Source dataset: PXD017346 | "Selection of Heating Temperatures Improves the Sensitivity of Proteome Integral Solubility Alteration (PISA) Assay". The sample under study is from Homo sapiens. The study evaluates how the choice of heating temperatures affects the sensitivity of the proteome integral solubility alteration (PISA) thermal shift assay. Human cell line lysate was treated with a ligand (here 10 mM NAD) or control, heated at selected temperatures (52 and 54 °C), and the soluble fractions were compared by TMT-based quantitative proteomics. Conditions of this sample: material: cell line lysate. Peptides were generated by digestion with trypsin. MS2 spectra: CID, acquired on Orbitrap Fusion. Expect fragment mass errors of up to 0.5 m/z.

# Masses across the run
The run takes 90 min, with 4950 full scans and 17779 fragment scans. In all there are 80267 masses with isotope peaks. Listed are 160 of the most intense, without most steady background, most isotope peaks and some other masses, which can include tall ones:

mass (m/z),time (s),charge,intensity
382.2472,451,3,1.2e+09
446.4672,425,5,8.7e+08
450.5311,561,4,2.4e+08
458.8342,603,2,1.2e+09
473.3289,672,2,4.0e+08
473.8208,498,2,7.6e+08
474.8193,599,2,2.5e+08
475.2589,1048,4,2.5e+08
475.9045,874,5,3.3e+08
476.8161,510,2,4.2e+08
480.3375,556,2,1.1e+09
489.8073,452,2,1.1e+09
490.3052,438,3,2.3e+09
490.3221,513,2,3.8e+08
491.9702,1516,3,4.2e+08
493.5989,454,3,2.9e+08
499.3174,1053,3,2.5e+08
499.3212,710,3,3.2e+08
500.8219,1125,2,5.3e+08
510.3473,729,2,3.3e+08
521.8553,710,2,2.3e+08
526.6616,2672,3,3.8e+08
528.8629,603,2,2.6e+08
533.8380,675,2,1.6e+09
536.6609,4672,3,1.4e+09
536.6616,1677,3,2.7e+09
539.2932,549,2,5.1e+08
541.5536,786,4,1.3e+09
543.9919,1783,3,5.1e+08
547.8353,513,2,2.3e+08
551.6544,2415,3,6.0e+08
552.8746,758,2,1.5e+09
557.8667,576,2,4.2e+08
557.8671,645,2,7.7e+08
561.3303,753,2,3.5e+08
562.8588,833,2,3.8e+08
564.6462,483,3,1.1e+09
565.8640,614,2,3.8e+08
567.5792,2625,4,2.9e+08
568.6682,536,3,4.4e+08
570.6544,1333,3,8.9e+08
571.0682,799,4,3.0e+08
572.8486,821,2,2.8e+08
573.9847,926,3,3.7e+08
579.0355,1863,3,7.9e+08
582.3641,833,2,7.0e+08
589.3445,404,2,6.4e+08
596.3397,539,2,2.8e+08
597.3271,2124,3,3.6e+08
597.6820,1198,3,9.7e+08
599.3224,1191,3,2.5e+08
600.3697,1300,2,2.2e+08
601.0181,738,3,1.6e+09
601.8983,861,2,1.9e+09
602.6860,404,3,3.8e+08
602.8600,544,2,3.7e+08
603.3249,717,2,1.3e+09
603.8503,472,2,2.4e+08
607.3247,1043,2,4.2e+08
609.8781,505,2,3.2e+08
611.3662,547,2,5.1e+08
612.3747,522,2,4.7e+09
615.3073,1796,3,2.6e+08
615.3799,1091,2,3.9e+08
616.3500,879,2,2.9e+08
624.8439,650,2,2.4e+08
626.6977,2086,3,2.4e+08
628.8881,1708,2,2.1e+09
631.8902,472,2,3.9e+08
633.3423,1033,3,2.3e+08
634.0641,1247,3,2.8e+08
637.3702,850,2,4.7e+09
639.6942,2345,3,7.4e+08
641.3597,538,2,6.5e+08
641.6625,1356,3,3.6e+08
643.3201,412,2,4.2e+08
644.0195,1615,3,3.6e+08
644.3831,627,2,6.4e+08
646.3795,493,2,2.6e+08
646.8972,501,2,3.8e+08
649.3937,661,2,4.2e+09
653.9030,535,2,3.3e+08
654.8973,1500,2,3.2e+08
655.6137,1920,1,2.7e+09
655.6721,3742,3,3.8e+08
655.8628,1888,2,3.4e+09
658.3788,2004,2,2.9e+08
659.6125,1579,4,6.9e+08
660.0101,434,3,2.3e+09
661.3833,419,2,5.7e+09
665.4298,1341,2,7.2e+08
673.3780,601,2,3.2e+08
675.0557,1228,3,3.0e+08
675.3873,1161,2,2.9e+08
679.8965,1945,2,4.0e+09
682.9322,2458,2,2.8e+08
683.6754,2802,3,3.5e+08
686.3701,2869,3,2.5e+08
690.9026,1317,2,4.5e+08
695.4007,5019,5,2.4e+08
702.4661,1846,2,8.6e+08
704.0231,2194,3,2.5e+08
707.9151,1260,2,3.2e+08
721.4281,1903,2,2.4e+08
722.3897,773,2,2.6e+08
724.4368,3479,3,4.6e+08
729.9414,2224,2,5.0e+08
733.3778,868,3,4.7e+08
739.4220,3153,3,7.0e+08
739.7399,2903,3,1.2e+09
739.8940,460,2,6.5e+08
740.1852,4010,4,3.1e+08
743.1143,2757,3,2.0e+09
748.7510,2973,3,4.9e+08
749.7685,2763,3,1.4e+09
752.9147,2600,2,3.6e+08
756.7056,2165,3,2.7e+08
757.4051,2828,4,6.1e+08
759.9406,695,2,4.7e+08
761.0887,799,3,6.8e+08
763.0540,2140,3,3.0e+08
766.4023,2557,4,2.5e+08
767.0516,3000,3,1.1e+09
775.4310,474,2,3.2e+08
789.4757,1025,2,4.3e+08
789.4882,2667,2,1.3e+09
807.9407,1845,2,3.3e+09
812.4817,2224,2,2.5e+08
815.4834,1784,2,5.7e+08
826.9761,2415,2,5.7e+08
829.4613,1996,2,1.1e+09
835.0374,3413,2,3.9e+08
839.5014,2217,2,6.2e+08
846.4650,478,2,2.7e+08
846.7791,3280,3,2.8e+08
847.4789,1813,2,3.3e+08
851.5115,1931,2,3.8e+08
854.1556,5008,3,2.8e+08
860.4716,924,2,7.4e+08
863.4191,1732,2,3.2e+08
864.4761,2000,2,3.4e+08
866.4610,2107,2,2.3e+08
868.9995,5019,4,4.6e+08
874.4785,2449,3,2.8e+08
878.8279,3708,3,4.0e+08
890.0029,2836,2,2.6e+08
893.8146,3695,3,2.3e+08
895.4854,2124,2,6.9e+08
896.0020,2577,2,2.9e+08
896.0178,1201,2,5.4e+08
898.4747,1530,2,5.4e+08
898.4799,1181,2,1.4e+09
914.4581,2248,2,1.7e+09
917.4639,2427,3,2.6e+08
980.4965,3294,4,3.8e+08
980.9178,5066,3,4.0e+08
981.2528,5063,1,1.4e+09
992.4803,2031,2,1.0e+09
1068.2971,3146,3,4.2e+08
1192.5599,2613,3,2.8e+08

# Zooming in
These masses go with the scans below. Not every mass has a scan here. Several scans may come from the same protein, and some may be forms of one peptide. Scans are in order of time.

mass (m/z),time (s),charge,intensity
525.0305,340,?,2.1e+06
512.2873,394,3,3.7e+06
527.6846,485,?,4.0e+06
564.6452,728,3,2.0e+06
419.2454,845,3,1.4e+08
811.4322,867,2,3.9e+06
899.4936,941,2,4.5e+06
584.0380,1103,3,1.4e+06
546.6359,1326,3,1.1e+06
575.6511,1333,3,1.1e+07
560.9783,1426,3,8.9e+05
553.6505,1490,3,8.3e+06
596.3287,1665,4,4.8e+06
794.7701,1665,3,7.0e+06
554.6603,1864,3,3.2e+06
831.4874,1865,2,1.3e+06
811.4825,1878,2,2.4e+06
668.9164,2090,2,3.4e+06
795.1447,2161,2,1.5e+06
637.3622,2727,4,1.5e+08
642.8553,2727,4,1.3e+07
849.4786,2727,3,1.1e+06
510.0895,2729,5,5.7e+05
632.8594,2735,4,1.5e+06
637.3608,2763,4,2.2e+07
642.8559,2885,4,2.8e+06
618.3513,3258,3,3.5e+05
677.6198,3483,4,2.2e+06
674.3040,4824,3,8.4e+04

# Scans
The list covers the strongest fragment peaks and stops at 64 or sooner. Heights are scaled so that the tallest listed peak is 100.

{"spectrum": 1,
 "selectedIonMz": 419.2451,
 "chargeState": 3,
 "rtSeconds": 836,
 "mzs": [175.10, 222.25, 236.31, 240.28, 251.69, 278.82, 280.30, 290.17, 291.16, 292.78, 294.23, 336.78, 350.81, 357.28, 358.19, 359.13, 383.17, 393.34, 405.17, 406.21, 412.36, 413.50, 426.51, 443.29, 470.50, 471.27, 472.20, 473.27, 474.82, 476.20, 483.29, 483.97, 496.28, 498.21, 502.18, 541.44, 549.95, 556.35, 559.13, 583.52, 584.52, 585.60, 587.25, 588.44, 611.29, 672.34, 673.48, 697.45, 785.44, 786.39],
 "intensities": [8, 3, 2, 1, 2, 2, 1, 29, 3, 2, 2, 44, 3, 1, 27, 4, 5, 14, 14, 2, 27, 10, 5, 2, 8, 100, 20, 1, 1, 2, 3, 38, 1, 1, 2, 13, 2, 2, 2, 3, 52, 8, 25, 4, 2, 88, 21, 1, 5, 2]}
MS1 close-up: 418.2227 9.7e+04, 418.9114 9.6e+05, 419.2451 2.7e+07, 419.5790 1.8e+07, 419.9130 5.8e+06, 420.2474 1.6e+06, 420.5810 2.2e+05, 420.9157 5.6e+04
Suggested sequence: [TMT6plex]-QLLLT[Dehydrated]ADDR
ID confidence: 0.90
Not ruled out: none found
Source protein: Fructose-bisphosphate aldolase A (ALDOA, P04075)
Ion assignments: y1 = 175.10 | y2 = 290.17 | y3 = 405.17 | y4 = 476.20 | y5 = 559.13 | y6 = 672.34 | y6++ = 336.78 | y7 = 785.44 | y7++ = 393.34 | b1 = 358.19 | b2 = 471.27 | b3 = 584.52 | b4 = 697.45 | b6++ = 426.51 | b7++ = 483.97 | b8++ = 541.44 | a2 = 443.29 | b1 iso1 = 359.13 | y3 iso1 = 406.21 | b2 iso1 = 472.20 | b3 iso1 = 585.60 | y6 iso1 = 673.48 | y7 iso1 = 786.39

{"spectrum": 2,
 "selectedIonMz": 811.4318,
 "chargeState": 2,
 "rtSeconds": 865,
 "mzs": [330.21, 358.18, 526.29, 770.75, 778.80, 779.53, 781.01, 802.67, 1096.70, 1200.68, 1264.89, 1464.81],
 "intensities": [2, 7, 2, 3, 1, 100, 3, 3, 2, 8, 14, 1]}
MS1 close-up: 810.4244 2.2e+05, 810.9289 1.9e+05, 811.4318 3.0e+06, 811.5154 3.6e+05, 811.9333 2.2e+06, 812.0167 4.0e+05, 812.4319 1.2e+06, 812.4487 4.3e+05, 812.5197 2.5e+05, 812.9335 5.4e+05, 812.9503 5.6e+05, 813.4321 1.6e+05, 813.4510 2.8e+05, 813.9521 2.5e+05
Suggested sequence: [TMT6plex]-QPAPM[Oxidation]STVLYNR
ID confidence: 0.90
Not ruled out: none found
Source protein: NudC domain-containing protein 1 (NUDCD1, Q96RS6)
Ion assignments: y9 = 1096.70 | y11 = 1264.89 | b1 = 358.18 | b5 = 770.75 | parent-H2O++ = 802.67

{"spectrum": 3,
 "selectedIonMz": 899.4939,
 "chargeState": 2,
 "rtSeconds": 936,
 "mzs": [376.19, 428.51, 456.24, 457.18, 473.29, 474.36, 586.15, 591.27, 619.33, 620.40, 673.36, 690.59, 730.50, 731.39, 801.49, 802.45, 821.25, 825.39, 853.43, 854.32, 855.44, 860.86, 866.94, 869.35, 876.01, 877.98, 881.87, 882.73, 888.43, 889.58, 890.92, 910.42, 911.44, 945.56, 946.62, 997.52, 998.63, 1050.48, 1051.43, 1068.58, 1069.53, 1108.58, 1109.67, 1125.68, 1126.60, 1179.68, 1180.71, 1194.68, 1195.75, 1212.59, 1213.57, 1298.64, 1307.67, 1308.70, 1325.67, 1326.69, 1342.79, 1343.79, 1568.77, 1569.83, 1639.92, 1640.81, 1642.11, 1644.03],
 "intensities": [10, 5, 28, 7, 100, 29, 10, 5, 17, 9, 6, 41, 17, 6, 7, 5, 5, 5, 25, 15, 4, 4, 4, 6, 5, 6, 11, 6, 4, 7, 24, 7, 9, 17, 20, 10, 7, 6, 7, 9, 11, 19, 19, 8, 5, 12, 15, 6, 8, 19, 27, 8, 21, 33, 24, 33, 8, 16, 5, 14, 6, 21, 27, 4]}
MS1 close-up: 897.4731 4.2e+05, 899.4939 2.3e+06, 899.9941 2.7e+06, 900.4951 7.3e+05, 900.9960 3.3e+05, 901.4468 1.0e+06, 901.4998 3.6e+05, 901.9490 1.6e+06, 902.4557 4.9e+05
Suggested sequence: [TMT6plex]-PEYAYGSAGSLPK[TMT6plex]
ID confidence: 0.99
Not ruled out: none found
Source protein: Peptidyl-prolyl cis-trans isomerase FKBP5 (FKBP5, Q13451)
Ion assignments: y1 = 376.19 | y2 = 473.29 | y5 = 730.50 | y6 = 801.49 | y7 = 888.43 | y8 = 945.56 | y9 = 1108.58 | y10 = 1179.68 | y11 = 1342.79 | b2 = 456.24 | b3 = 619.33 | b4 = 690.59 | b5 = 853.43 | b6 = 910.42 | b7 = 997.52 | b8 = 1068.58 | b9 = 1125.68 | b10 = 1212.59 | b11 = 1325.67 | b8-H2O = 1050.48 | b10-H2O = 1194.68 | b11-H2O = 1307.67 | a3 = 591.27 | a5 = 825.39 | b2 iso1 = 457.18 | y2 iso1 = 474.36 | b3 iso1 = 620.40 | y5 iso1 = 731.39 | b5 iso1 = 854.32 | b7 iso1 = 998.63 | b9 iso1 = 1126.60

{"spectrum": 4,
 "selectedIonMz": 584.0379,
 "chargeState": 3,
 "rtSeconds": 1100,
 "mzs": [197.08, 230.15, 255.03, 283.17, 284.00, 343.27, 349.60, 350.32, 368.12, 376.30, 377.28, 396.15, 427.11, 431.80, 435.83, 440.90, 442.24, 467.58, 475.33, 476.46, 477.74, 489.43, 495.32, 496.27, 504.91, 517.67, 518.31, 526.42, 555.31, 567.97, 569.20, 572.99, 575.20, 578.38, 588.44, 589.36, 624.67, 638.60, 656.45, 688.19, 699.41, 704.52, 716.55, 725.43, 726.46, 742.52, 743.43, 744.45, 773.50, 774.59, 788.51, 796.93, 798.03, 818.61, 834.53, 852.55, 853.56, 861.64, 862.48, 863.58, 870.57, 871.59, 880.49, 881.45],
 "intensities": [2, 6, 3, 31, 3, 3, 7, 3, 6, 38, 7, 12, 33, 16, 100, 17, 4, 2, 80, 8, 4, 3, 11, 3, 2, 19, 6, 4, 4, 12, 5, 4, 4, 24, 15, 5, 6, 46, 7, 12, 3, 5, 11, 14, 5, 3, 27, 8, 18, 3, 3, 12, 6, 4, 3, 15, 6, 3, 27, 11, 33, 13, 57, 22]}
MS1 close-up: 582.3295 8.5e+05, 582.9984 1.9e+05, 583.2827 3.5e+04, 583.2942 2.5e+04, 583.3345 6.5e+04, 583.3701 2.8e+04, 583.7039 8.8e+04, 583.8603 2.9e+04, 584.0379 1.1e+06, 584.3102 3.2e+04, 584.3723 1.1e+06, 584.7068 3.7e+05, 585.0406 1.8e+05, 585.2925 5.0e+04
Suggested sequence: [TMT6plex]-IVITSHPGQIVK[TMT6plex]
ID confidence: 0.99
Not ruled out: none found
Source protein: DnaJ homolog subfamily A member 1 (DNAJA1, P31689)
Ion assignments: y1 = 376.30 | y2 = 475.33 | y3 = 588.44 | y4 = 716.55 | y5 = 773.50 | y6 = 870.57 | y6++ = 435.83 | y11++ = 704.52 | b1 = 343.27 | b2 = 442.24 | b3 = 555.31 | b4 = 656.45 | b5 = 743.43 | b6 = 880.49 | b6++ = 440.90 | b7++ = 489.43 | b8++ = 517.67 | b10++ = 638.60 | b11++ = 688.19 | y4-NH3 = 699.41 | b5-H2O = 725.43 | b6-H2O = 862.48 | b6-H2O++ = 431.80 | parent-H2O+++ = 578.38 | y1 iso1 = 377.28 | y2 iso1 = 476.46 | b5-H2O iso1 = 726.46 | b5 iso1 = 744.45 | y5 iso1 = 774.59 | b6-H2O iso1 = 863.58 | y6 iso1 = 871.59 | b6 iso1 = 881.45

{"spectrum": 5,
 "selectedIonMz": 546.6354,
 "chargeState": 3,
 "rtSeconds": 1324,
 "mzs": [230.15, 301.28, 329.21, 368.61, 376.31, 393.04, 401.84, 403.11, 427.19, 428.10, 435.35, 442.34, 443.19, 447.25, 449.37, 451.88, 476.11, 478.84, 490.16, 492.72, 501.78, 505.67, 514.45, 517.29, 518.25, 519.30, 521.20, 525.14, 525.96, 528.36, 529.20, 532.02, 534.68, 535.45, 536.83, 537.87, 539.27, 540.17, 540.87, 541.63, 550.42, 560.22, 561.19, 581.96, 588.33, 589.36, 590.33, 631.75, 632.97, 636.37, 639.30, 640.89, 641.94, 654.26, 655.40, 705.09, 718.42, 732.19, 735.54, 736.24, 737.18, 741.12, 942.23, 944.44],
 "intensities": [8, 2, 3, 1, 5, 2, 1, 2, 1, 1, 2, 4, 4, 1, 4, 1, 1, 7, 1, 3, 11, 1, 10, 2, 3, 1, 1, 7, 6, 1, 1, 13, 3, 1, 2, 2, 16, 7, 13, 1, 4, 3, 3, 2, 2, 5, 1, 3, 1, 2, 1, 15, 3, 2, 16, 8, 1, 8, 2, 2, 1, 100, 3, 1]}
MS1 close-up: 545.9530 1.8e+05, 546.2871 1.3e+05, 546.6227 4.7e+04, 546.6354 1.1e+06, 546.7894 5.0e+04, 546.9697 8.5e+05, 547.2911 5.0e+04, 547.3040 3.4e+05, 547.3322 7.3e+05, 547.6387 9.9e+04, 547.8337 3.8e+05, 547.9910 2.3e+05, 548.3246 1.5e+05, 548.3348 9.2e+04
Suggested sequence: not identified

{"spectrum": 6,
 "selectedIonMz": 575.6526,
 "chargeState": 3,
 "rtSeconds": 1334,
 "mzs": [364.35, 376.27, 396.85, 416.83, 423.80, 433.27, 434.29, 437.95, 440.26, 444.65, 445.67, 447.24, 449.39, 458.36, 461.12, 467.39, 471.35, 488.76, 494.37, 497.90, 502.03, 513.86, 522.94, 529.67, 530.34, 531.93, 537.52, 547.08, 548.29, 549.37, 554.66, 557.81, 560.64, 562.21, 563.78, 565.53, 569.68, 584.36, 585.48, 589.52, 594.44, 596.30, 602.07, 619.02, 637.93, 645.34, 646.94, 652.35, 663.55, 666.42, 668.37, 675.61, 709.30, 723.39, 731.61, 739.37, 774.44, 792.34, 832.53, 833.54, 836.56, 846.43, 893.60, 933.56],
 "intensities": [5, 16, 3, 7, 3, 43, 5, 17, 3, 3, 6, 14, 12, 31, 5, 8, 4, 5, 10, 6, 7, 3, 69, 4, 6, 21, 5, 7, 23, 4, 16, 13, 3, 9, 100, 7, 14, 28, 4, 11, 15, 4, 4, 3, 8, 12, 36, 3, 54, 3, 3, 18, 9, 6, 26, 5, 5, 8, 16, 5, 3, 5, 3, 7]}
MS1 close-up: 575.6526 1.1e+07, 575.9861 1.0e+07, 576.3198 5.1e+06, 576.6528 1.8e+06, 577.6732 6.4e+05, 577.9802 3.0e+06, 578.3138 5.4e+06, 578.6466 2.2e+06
Suggested sequence: [TMT6plex]-QLIFTTEDN[Deamidated]GK[TMT6plex]
ID confidence: 0.99
Not ruled out: none found
Source protein: Translin-associated protein X (TSNAX, Q99598)
Ion assignments: y1 = 376.27 | y2 = 433.27 | y3 = 548.29 | y5 = 792.34 | y5++ = 396.85 | y6++ = 447.24 | y7++ = 497.90 | b2 = 471.35 | b3 = 584.36 | b5 = 832.53 | b6 = 933.56 | b7++ = 531.93 | b8++ = 589.52 | b9++ = 646.94 | y3-H2O = 530.34 | y4-H2O = 645.34 | b6-H2O++ = 458.36 | b7-H2O++ = 522.94 | b9-H2O++ = 637.93 | b10++ or y10-H2O++ = 675.61 | parent-H2O+++ = 569.68 | y2 iso1 = 434.29 | y3 iso1 = 549.37 | b3 iso1 = 585.48 | b5 iso1 = 833.54

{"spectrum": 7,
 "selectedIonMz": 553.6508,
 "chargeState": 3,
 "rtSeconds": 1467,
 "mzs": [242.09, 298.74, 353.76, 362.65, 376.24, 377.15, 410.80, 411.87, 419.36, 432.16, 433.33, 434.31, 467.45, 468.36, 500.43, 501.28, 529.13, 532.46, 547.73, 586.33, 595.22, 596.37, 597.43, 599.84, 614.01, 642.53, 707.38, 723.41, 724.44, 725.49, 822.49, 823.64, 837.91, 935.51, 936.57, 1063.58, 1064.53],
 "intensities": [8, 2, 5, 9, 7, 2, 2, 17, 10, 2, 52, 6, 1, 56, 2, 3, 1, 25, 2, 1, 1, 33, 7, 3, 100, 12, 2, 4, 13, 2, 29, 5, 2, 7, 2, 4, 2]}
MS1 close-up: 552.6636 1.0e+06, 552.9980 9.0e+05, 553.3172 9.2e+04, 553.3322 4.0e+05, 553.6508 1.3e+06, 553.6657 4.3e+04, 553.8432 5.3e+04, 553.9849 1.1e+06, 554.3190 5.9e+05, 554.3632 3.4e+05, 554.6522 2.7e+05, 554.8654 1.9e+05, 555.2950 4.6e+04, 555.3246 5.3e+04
Suggested sequence: [TMT6plex]-YMQAVIQYGK[TMT6plex]
ID confidence: 0.99
Not ruled out: none found
Source protein: Peptidyl-prolyl cis-trans isomerase FKBP5 (FKBP5, Q13451)
Ion assignments: y1 = 376.24 | y2 = 433.33 | y3 = 596.37 | y3++ = 298.74 | y4 = 724.44 | y5++ = 419.36 | b4 = 723.41 | b5 = 822.49 | b5++ = 411.87 | b6 = 935.51 | b6++ = 468.36 | b7 = 1063.58 | b7++ = 532.46 | b8++ = 614.01 | b9++ = 642.53 | y4++ or b4++ = 362.65 | y1 iso1 = 377.15 | y2 iso1 = 434.31 | y3 iso1 = 597.43 | y4 iso1 = 725.49 | b5 iso1 = 823.64 | b7 iso1 = 1064.53

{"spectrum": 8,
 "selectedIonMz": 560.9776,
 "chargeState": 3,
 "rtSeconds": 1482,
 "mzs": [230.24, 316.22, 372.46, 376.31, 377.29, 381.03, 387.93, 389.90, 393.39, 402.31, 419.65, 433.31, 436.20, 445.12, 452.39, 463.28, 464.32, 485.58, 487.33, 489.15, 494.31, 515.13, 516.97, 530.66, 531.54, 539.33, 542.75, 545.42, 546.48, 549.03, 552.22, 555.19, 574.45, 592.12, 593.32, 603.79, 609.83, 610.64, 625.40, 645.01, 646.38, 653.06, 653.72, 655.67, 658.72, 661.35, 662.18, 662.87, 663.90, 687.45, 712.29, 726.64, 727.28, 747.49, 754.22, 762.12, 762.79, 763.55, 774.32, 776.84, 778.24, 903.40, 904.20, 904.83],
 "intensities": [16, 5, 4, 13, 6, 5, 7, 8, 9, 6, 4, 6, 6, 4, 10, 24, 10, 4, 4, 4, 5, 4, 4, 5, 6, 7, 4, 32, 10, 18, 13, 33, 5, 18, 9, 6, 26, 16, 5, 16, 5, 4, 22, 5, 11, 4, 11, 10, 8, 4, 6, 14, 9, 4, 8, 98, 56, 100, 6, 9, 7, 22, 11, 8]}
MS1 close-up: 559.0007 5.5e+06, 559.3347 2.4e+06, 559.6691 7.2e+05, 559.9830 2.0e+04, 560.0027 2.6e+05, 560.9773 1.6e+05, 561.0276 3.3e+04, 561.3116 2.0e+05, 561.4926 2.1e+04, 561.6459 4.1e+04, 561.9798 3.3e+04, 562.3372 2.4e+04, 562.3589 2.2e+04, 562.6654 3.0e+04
Suggested sequence: not identified

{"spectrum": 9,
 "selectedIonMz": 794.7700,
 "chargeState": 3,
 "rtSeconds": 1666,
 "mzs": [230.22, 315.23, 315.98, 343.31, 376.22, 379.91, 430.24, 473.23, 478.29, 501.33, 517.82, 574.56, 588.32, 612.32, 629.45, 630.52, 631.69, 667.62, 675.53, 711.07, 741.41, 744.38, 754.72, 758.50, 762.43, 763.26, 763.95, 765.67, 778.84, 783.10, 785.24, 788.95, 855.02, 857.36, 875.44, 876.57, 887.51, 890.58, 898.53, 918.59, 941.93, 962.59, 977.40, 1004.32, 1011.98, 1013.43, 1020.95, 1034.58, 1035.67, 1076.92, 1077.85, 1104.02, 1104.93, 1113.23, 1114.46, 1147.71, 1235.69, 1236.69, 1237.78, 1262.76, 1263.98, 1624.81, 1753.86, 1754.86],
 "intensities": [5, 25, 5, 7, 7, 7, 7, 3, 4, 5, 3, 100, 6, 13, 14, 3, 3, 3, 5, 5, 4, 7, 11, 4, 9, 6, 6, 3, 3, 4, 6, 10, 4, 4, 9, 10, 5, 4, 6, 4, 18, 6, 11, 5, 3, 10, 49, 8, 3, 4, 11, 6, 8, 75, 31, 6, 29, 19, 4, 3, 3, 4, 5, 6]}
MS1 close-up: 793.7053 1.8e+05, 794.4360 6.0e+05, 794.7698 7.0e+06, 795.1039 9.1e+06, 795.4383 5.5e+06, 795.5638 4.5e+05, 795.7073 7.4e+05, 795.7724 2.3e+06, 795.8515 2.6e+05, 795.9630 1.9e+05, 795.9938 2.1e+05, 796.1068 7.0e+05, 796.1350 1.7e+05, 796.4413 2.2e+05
Suggested sequence: [TMT6plex]-LSASSSISSADLFEEPRK[TMT6plex]
ID confidence: 0.99
Not ruled out: none found
Source protein: ADP-ribosylation factor GTPase-activating protein 3 (ARFGAP3, Q9NP61)
Ion assignments: y1 = 376.22 | y3 = 629.45 | y4 = 758.50 | y4++ = 379.91 | y5 = 887.51 | y6 = 1034.58 | y6++ = 517.82 | y7 = 1147.71 | y7++ = 574.56 | y8 = 1262.76 | y9++ = 667.62 | y10++ = 711.07 | y11++ = 754.72 | y15++ = 941.93 | y16++ = 977.40 | y17++ = 1020.95 | b1 = 343.31 | b2 = 430.24 | b3 = 501.33 | b4 = 588.32 | b5 = 675.53 | b6 = 762.43 | b7 = 875.44 | b8 = 962.59 | b11 = 1235.69 | b14 = 1624.81 | b15 = 1753.86 | b17++ = 1004.32 | y3-NH3 = 612.32 | y4-NH3 = 741.41 | b6-H2O = 744.38 | a1 or y3++ = 315.23 | parent-H2O+++ = 788.95 | y3 iso1 = 630.52 | y6 iso1 = 1035.67 | b11 iso1 = 1236.69 | b15 iso1 = 1754.86

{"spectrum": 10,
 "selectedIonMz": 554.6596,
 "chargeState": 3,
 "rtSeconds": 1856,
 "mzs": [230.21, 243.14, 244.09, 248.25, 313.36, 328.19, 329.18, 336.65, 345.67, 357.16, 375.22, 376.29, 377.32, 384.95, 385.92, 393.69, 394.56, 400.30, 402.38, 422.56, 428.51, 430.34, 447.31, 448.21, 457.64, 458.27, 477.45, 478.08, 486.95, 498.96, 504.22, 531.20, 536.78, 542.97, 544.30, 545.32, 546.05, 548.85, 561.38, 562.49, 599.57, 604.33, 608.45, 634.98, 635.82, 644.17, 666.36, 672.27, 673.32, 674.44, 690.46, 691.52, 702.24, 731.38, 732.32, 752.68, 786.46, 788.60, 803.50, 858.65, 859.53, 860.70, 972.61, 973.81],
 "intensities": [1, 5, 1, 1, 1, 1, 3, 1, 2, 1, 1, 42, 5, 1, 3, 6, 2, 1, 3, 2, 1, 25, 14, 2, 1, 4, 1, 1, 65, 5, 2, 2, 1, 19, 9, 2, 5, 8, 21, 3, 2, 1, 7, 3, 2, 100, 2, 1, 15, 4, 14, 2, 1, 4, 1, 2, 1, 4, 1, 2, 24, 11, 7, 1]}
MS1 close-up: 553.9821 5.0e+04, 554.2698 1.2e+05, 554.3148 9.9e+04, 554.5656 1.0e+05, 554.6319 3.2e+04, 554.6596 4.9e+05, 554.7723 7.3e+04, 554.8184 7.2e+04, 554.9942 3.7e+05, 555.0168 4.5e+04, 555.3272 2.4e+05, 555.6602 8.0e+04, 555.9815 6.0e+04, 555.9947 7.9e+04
Suggested sequence: [TMT6plex]-VAMLSGALENAK[TMT6plex]
ID confidence: 0.99
Not ruled out: none found
Source protein: Centrosomal protein POC5 (POC5, Q8NA72)
Ion assignments: y1 = 376.29 | y2 = 447.31 | y3 = 561.38 | y4 = 690.46 | y5++ = 402.38 | b1 = 329.18 | b3 = 531.20 | b5 = 731.38 | b6 = 788.60 | b7 = 859.53 | b8 = 972.61 | b8++ = 486.95 | b10++ = 608.45 | b11++ = 644.17 | y3-NH3 = 544.30 | y4-NH3 = 673.32 | b6-H2O++ = 385.92 | b11-H2O++ = 634.98 | b7++ or y2-NH3 = 430.34 | y1 iso1 = 377.32 | y2 iso1 = 448.21 | y3-NH3 iso1 = 545.32 | y3 iso1 = 562.49 | y4-NH3 iso1 = 674.44 | y4 iso1 = 691.52 | b5 iso1 = 732.32 | b7 iso1 = 860.70

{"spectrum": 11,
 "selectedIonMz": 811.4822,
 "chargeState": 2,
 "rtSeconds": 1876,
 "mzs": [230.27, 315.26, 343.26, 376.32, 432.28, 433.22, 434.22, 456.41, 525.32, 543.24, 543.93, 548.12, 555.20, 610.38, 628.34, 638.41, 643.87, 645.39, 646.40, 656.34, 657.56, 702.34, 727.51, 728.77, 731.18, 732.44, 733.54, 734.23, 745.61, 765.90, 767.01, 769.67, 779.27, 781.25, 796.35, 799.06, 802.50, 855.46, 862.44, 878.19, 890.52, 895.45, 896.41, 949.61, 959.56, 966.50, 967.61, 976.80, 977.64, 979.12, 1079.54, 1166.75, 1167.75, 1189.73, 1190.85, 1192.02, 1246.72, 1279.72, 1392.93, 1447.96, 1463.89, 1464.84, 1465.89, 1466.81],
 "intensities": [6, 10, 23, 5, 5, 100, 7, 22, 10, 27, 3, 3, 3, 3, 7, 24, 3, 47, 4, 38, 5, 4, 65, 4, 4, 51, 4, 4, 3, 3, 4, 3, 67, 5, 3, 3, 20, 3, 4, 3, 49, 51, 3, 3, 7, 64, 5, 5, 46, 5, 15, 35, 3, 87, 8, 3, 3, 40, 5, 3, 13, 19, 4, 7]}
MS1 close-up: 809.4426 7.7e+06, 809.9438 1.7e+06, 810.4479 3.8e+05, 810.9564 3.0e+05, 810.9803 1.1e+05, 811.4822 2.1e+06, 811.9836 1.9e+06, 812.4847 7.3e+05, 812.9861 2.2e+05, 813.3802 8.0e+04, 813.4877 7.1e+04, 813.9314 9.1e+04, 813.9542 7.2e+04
Suggested sequence: [TMT6plex]-ILSIAYSPDGK[TMT6plex]
ID confidence: 0.99
Not ruled out: none found
Source protein: Superkiller complex protein 8 (SKIC8, Q9GZS3)
Ion assignments: y1 = 376.32 | y2 = 433.22 | y4 = 645.39 | y5 = 732.44 | y6 = 895.45 | y7 = 966.50 | y8 = 1079.54 | y9 = 1166.75 | y10 = 1279.72 | b1 = 343.26 | b2 = 456.41 | b3 = 543.24 | b4 = 656.34 | b5 = 727.51 | b6 = 890.52 | b7 = 977.64 | b9 = 1189.73 | b10 = 1246.72 | b3-H2O = 525.32 | b4-H2O = 638.41 | b7-H2O = 959.56 | a1 = 315.26 | parent-H2O++ = 802.50 | y2 iso1 = 434.22 | y4 iso1 = 646.40 | y5 iso1 = 733.54 | y6 iso1 = 896.41 | y7 iso1 = 967.61 | y9 iso1 = 1167.75 | b9 iso1 = 1190.85

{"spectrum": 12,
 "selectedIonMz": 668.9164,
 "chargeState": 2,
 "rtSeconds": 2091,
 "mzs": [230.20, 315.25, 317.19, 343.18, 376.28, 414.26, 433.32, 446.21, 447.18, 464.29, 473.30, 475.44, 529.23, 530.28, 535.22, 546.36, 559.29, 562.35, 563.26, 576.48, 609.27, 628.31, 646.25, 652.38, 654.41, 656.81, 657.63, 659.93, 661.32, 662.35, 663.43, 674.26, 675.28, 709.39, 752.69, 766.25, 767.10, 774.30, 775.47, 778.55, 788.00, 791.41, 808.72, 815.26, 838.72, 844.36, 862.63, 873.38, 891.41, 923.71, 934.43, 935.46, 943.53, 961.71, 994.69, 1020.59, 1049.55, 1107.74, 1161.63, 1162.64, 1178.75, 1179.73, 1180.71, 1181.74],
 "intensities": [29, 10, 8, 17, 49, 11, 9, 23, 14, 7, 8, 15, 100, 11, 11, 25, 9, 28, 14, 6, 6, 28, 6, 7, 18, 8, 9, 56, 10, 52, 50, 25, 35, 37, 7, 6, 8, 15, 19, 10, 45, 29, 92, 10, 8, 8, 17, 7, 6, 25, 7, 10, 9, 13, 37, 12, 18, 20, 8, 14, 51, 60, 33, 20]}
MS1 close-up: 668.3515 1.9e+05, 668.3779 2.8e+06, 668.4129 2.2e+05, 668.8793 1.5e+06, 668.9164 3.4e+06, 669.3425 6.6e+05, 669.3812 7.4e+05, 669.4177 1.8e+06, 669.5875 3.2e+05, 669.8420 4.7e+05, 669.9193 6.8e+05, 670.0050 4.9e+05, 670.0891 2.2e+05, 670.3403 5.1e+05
Suggested sequence: [TMT6plex]-LADVFSVK[TMT6plex]
ID confidence: 0.99
Not ruled out: none found
Source protein: Translin-associated protein X (TSNAX, Q99598)
Ion assignments: y1 = 376.28 | y2 = 475.44 | y3 = 562.35 | y4 = 709.39 | y5 = 808.72 | y6 = 923.71 | y7 = 994.69 | b1 = 343.18 | b2 = 414.26 | b3 = 529.23 | b4 = 628.31 | b5 = 775.47 | b6 = 862.63 | b7 = 961.71 | y5-NH3 = 791.41 | b6-H2O = 844.36 | b7-H2O = 943.53 | a1 = 315.25 | parent-H2O++ = 659.93 | b3 iso1 = 530.28 | y3 iso1 = 563.26

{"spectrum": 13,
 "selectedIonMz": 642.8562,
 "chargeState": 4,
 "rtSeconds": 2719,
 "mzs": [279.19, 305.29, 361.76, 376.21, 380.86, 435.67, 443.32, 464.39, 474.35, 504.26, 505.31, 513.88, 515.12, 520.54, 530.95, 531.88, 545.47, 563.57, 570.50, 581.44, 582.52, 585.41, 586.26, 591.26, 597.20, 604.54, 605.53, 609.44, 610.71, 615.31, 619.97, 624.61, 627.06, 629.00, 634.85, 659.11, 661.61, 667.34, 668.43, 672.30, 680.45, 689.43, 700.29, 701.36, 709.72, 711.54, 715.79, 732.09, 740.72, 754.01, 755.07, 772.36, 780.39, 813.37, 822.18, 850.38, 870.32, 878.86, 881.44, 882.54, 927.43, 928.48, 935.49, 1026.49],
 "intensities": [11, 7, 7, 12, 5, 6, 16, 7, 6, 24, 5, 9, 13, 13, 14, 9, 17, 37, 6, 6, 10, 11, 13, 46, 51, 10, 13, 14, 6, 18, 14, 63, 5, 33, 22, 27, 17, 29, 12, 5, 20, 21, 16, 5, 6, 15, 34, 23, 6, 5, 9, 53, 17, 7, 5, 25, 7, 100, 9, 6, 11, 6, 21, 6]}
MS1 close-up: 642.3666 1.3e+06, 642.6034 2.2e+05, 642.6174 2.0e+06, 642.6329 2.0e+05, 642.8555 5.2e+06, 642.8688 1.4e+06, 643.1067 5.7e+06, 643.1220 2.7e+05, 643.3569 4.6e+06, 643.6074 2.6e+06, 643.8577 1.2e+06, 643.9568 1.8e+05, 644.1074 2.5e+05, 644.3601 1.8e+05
Suggested sequence: [TMT6plex]-VNPC[Carbamidomethyl]IGGVILFHETLYQK[TMT6plex], carrying a sodium ion in place of a proton (+21.982 Da) at an undetermined site
ID confidence: 0.90
Not ruled out: none found
Source protein: Fructose-bisphosphate aldolase A (ALDOA, P04075)
Ion assignments: y1 = 376.21 | y2 = 504.26 | y3 = 667.34 | y4 = 780.39 | y5 = 881.44 | y7++ = 585.41 | y9++ = 715.79 | y10++ = 772.36 | y10+++ = 515.12 | y12++ = 850.38 | y13++ = 878.86 | y13+++ = 586.26 | y14++ = 935.49 | b2 = 443.32 | b4 = 700.29 | b5 = 813.37 | b6 = 870.32 | b7 = 927.43 | b8 = 1026.49 | b9++ = 570.50 | a4 = 672.30 | y2 iso1 = 505.31 | y3 iso1 = 668.43 | b4 iso1 = 701.36 | y5 iso1 = 882.54 | b7 iso1 = 928.48

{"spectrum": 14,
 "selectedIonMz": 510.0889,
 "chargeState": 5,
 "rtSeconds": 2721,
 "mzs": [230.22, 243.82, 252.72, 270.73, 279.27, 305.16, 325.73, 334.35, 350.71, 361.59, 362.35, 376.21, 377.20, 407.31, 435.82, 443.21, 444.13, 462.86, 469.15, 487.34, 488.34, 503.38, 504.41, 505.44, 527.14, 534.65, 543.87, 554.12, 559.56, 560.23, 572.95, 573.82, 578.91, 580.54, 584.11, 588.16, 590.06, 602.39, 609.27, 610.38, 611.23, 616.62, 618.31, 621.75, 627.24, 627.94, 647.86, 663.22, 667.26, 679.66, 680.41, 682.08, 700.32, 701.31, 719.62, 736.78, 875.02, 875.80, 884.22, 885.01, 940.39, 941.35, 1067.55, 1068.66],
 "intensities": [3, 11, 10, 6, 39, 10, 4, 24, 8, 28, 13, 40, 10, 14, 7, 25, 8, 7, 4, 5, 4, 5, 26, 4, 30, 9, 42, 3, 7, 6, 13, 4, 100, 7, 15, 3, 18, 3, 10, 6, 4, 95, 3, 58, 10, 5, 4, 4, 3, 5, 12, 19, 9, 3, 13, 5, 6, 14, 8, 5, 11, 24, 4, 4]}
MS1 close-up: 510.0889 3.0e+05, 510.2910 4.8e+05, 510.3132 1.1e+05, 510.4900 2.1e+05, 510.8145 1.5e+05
Against scan 13, this peptide measures about 21.99 Da lighter. Recurring here: scan 13's b2, y1, y2 and y3. Moved by the same mass, divided by the ion's charge: that scan's y13+++ to 578.91.
Suggested sequence: [TMT6plex]-VNPC[Carbamidomethyl]IGGVILFHETLYQK[TMT6plex]
ID confidence: 0.99
Not ruled out: none found
Source protein: Fructose-bisphosphate aldolase A (ALDOA, P04075)
Ion assignments: y1 = 376.21 | y2 = 504.41 | y2++ = 252.72 | y3 = 667.26 | y3++ = 334.35 | y8++ = 647.86 | y13+++ = 578.91 | y14+++ = 616.62 | b2 = 443.21 | b5++ = 407.31 | b10++ = 627.24 | b14++ = 884.22 | b15++ = 940.39 | y2-NH3 = 487.34 | b4 or b11++ = 700.32 | y1 iso1 = 377.20 | b2 iso1 = 444.13 | y2 iso1 = 505.44

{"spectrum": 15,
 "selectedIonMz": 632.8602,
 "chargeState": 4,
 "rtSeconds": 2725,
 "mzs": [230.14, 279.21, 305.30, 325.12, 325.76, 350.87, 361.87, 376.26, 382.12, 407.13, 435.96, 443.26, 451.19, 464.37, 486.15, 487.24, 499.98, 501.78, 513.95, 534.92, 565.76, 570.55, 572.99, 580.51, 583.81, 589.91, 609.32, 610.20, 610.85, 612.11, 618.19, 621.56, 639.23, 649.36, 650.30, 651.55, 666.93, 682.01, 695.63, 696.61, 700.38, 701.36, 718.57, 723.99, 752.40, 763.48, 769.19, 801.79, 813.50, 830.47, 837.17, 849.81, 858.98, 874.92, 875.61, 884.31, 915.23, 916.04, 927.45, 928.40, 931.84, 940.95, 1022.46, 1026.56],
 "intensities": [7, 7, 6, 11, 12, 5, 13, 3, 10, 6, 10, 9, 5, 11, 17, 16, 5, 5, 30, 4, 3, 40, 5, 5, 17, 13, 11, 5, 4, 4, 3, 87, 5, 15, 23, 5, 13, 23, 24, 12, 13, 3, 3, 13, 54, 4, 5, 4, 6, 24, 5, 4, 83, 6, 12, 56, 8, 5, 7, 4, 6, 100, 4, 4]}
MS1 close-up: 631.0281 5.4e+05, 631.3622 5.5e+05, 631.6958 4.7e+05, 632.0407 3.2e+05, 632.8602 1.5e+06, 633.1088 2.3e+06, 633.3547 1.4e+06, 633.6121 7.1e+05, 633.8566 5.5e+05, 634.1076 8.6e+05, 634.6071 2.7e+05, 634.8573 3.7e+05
Suggested sequence: unidentified

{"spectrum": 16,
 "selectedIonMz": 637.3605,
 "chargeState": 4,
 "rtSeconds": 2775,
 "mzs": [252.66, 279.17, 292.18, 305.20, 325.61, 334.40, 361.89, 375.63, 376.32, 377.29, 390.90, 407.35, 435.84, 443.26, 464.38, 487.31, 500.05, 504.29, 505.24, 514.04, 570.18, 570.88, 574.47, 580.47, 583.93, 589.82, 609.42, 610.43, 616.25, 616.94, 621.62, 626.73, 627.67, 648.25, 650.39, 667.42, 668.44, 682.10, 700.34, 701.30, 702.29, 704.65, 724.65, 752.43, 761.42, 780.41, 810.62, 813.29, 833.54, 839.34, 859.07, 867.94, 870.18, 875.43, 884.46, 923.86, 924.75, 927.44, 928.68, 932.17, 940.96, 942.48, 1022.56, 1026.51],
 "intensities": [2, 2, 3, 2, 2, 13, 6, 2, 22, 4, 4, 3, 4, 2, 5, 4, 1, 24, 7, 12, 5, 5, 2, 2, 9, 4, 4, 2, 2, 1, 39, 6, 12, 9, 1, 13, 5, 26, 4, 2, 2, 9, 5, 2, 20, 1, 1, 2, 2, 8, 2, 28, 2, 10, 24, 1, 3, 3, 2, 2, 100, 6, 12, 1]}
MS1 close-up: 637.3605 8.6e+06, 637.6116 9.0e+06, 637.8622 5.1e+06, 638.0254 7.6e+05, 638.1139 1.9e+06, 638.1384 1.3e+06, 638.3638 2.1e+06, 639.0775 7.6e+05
The same neutral mass as scan 14, in a different charge state. Shared peaks include that scan's b2, b14++, y1, y2, y2++, y3, y3++ and y8++.
Suggested sequence: [TMT6plex]-VNPC[Carbamidomethyl]IGGVILFHETLYQK[TMT6plex]
ID confidence: 0.99
Not ruled out: none found
Source protein: Fructose-bisphosphate aldolase A (ALDOA, P04075)
Ion assignments: y1 = 376.32 | y2 = 504.29 | y2++ = 252.66 | y3 = 667.42 | y3++ = 334.40 | y4++ = 390.90 | y7++ = 574.47 | y8++ = 648.25 | y9++ = 704.65 | y10++ = 761.42 | y13++ = 867.94 | b2 = 443.26 | b4 = 700.34 | b7 = 927.44 | b8++ = 514.04 | b14++ = 884.46 | b15++ = 940.96 | y2-NH3 = 487.31 | b14-NH3++ or b14-H2O++ = 875.43 | y1 iso1 = 377.29 | y2 iso1 = 505.24 | y3 iso1 = 668.44 | b4 iso1 = 701.30

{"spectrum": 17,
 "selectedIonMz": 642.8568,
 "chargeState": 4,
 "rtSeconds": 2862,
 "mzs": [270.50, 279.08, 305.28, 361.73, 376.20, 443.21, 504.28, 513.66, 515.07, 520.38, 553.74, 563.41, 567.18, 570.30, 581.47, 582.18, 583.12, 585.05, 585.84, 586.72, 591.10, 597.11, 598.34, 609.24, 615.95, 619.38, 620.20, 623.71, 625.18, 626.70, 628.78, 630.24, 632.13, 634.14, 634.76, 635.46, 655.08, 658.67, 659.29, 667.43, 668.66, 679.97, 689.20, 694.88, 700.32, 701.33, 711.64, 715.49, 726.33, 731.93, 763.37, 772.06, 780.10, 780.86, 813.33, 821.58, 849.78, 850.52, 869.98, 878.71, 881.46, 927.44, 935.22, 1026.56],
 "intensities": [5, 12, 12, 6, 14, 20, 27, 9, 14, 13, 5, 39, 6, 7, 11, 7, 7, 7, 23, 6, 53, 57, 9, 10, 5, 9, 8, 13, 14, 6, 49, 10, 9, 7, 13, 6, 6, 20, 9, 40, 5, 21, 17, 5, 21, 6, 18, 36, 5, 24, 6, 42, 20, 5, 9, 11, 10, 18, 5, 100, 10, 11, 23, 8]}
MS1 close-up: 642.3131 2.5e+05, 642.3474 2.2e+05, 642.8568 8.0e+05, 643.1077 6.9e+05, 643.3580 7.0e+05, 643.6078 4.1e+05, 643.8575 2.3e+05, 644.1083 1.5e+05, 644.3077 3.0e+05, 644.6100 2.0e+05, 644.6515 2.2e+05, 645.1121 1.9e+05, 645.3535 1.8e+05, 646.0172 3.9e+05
The same precursor as scan 13, but 2 min later. The peaks in common include scan 13's y2, y3, y5, y9++, y10++, y10+++, y13++ and y14++.
Suggested sequence: [TMT6plex]-VNPC[Carbamidomethyl]IGGVILFHETLYQK[TMT6plex] with a sodium ion in place of a proton (+21.982 Da); the site is not settled
ID confidence: 0.90
Not ruled out: none found
Source protein: Fructose-bisphosphate aldolase A (ALDOA, P04075)
Ion assignments: y1 = 376.20 | y2 = 504.28 | y3 = 667.43 | y5 = 881.46 | y9++ = 715.49 | y10++ = 772.06 | y10+++ = 515.07 | y11++ = 821.58 | y12++ = 849.78 | y13++ = 878.71 | y14++ = 935.22 | y14+++ = 623.71 | b2 = 443.21 | b4 = 700.32 | b5 = 813.33 | b7 = 927.44 | b8 = 1026.56 | b9++ = 570.30 | b4 iso1 = 701.33

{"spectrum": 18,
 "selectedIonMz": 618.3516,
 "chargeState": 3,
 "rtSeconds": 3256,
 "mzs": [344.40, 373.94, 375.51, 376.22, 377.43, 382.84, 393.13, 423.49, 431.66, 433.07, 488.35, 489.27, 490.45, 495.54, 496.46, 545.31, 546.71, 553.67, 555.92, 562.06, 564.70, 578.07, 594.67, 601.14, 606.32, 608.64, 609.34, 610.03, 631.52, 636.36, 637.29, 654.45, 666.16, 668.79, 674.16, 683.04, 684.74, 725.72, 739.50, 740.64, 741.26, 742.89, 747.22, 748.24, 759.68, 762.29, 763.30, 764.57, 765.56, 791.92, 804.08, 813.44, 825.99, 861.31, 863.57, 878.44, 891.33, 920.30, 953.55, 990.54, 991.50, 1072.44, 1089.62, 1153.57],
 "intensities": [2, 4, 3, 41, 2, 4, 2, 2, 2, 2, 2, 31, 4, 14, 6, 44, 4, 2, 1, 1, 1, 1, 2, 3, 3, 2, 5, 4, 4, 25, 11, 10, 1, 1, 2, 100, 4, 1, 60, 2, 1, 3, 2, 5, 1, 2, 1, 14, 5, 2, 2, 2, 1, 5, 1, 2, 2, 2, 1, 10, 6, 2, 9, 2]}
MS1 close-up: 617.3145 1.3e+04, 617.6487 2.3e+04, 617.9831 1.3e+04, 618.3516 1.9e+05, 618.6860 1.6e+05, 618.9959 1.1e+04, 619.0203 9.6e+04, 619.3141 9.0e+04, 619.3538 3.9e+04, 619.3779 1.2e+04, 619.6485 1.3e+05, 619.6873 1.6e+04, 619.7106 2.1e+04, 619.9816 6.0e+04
Suggested sequence: [TMT6plex]-NMSWIEVQFLK[TMT6plex]
ID confidence: 0.99
Not ruled out: none found
Source protein: E3 ubiquitin-protein ligase ARIH1 (ARIH1, Q9Y4X5)
Ion assignments: y1 = 376.22 | y2 = 489.27 | y3 = 636.36 | y4 = 764.57 | y4++ = 382.84 | b4 = 748.24 | b5 = 861.31 | b6 = 990.54 | b6++ = 495.54 | b7 = 1089.62 | b7++ = 545.31 | b8++ = 609.34 | b9++ = 683.04 | b10++ = 739.50 | b7-NH3 = 1072.44 | y2 iso1 = 490.45 | y3 iso1 = 637.29 | y4 iso1 = 765.56 | b6 iso1 = 991.50

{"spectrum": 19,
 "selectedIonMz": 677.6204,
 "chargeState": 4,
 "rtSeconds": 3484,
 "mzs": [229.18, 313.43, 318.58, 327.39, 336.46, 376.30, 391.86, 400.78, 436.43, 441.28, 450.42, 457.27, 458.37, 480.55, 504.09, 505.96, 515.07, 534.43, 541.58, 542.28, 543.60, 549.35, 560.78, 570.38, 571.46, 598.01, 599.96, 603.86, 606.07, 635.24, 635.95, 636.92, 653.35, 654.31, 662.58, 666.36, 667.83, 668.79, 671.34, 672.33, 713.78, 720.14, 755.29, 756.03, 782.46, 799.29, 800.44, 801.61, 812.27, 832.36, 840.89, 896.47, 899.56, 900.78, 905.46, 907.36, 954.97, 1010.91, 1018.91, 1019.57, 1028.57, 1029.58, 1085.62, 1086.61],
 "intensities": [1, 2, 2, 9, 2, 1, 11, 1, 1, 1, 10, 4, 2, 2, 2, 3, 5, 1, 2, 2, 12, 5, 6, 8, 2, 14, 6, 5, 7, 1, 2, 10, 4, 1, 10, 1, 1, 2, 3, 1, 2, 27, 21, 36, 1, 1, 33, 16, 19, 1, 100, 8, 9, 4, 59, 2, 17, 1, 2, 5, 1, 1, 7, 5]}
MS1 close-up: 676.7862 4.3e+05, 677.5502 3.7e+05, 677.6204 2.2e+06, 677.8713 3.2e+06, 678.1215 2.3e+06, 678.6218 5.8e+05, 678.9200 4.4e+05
Suggested sequence: [TMT6plex]-LNLTEVEGLADLIHAETEAQRR
ID confidence: 0.99
Not ruled out: none found
Source protein: 5-taurinomethyluridine-[tRNA] synthase subunit GTPB3, mitochondrial (GTPBP3, Q969Y2)
Ion assignments: y9++ = 549.35 | y10++ = 606.07 | y11++ = 662.58 | y12++ = 720.14 | y13++ = 755.29 | y14++ = 812.27 | y15++ = 840.89 | y15+++ = 560.78 | y16++ = 905.46 | y16+++ = 603.86 | y17++ = 954.97 | y17+++ = 636.92 | b2 = 457.27 | b3 = 570.38 | b4 = 671.34 | b5 = 800.44 | b6 = 899.56 | b6++ = 450.42 | b8 = 1085.62 | b8++ = 543.60 | b2 iso1 = 458.37 | b3 iso1 = 571.46 | b4 iso1 = 672.33 | b5 iso1 = 801.61 | b8 iso1 = 1086.61

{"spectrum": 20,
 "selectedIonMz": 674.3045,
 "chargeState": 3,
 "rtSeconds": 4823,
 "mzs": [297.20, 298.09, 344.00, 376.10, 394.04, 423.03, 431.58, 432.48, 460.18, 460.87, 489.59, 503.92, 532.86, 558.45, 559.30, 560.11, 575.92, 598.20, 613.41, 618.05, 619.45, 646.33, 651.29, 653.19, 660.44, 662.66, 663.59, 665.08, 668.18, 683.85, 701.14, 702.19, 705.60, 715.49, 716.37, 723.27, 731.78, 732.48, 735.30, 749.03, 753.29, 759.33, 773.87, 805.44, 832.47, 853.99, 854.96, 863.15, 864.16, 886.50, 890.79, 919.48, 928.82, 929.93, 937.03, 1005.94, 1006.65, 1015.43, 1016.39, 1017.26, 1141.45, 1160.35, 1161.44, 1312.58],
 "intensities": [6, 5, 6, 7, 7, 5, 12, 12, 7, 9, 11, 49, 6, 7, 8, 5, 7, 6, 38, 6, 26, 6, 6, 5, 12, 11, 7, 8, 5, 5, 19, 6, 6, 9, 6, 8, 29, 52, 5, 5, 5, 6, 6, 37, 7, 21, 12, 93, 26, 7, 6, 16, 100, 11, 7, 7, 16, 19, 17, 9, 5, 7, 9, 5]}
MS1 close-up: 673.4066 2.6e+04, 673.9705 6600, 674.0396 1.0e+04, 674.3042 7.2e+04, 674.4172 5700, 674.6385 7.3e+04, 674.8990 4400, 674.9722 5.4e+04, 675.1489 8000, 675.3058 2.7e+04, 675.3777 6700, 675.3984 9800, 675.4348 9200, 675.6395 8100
Suggested sequence: [TMT6plex]-EGGAGGGFGSPMDIFDMF
ID confidence: 0.90
Not ruled out: none found
Source protein: DnaJ homolog subfamily A member 1 (DNAJA1, P31689)
Ion assignments: y2 = 297.20 | y4 = 559.30 | y8 = 1015.43 | b7 = 715.49 | b9 = 919.48 | b9++ = 460.18 | b10 = 1006.65 | b10++ = 503.92 | b12++ = 618.05 | b14++ = 731.78 | b15++ = 805.44 | b16++ = 863.15 | b17++ = 928.82 | y10-H2O = 1141.45 | b16-H2O++ = 853.99

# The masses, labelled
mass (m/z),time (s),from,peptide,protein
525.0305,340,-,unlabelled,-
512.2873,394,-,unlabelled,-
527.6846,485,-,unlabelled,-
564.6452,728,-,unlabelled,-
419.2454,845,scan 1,[TMT6plex]-QLLLT[Dehydrated]ADDR,ALDOA
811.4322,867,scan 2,[TMT6plex]-QPAPM[Oxidation]STVLYNR,NUDCD1
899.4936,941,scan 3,[TMT6plex]-PEYAYGSAGSLPK[TMT6plex],FKBP5
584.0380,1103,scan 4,[TMT6plex]-IVITSHPGQIVK[TMT6plex],DNAJA1
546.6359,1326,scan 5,unlabelled,-
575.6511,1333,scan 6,[TMT6plex]-QLIFTTEDN[Deamidated]GK[TMT6plex],TSNAX
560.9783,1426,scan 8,unlabelled,-
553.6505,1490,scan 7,[TMT6plex]-YMQAVIQYGK[TMT6plex],FKBP5
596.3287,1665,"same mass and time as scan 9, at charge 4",[TMT6plex]-LSASSSISSADLFEEPRK[TMT6plex],ARFGAP3
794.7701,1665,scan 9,[TMT6plex]-LSASSSISSADLFEEPRK[TMT6plex],ARFGAP3
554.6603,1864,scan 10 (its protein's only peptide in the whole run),[TMT6plex]-VAMLSGALENAK[TMT6plex],POC5 (rests on one peptide)
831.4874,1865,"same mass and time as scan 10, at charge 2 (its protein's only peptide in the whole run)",[TMT6plex]-VAMLSGALENAK[TMT6plex],POC5 (rests on one peptide)
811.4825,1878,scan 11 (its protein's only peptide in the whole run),[TMT6plex]-ILSIAYSPDGK[TMT6plex],SKIC8 (rests on one peptide)
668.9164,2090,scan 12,[TMT6plex]-LADVFSVK[TMT6plex],TSNAX
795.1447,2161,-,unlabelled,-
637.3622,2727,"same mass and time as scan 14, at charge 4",[TMT6plex]-VNPC[Carbamidomethyl]IGGVILFHETLYQK[TMT6plex],ALDOA
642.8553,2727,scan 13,"[TMT6plex]-VNPC[Carbamidomethyl]IGGVILFHETLYQK[TMT6plex] and a sodium ion in place of a proton (+21.982 Da), position not fixed by the fragments",ALDOA
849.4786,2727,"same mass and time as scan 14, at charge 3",[TMT6plex]-VNPC[Carbamidomethyl]IGGVILFHETLYQK[TMT6plex],ALDOA
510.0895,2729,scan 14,[TMT6plex]-VNPC[Carbamidomethyl]IGGVILFHETLYQK[TMT6plex],ALDOA
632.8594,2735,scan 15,unlabelled,-
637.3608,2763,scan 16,[TMT6plex]-VNPC[Carbamidomethyl]IGGVILFHETLYQK[TMT6plex],ALDOA
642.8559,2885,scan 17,[TMT6plex]-VNPC[Carbamidomethyl]IGGVILFHETLYQK[TMT6plex] with a sodium ion in place of a proton (+21.982 Da); the site is not settled,ALDOA
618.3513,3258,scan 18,[TMT6plex]-NMSWIEVQFLK[TMT6plex],ARIH1
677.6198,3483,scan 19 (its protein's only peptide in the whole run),[TMT6plex]-LNLTEVEGLADLIHAETEAQRR,GTPBP3 (rests on one peptide)
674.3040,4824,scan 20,[TMT6plex]-EGGAGGGFGSPMDIFDMF,DNAJA1

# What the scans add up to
- Scans 1, 13, 14, 16 and 17: 2 peptides of Fructose-bisphosphate aldolase A (ALDOA, P04075). These scans cover residues 61-87 of its 364 residues.
- Scans 3 and 7: 2 peptides of Peptidyl-prolyl cis-trans isomerase FKBP5 (FKBP5, Q13451). These scans cover residues 109-121 and 284-293 of its 457 residues.
- Scans 4 and 20: 2 peptides of DnaJ homolog subfamily A member 1 (DNAJA1, P31689). These scans cover residues 74-91 and 285-296 of its 397 residues.
- Scans 6 and 12: 2 peptides of Translin-associated protein X (TSNAX, Q99598). These scans cover residues 151-161 and 272-279 of its 290 residues.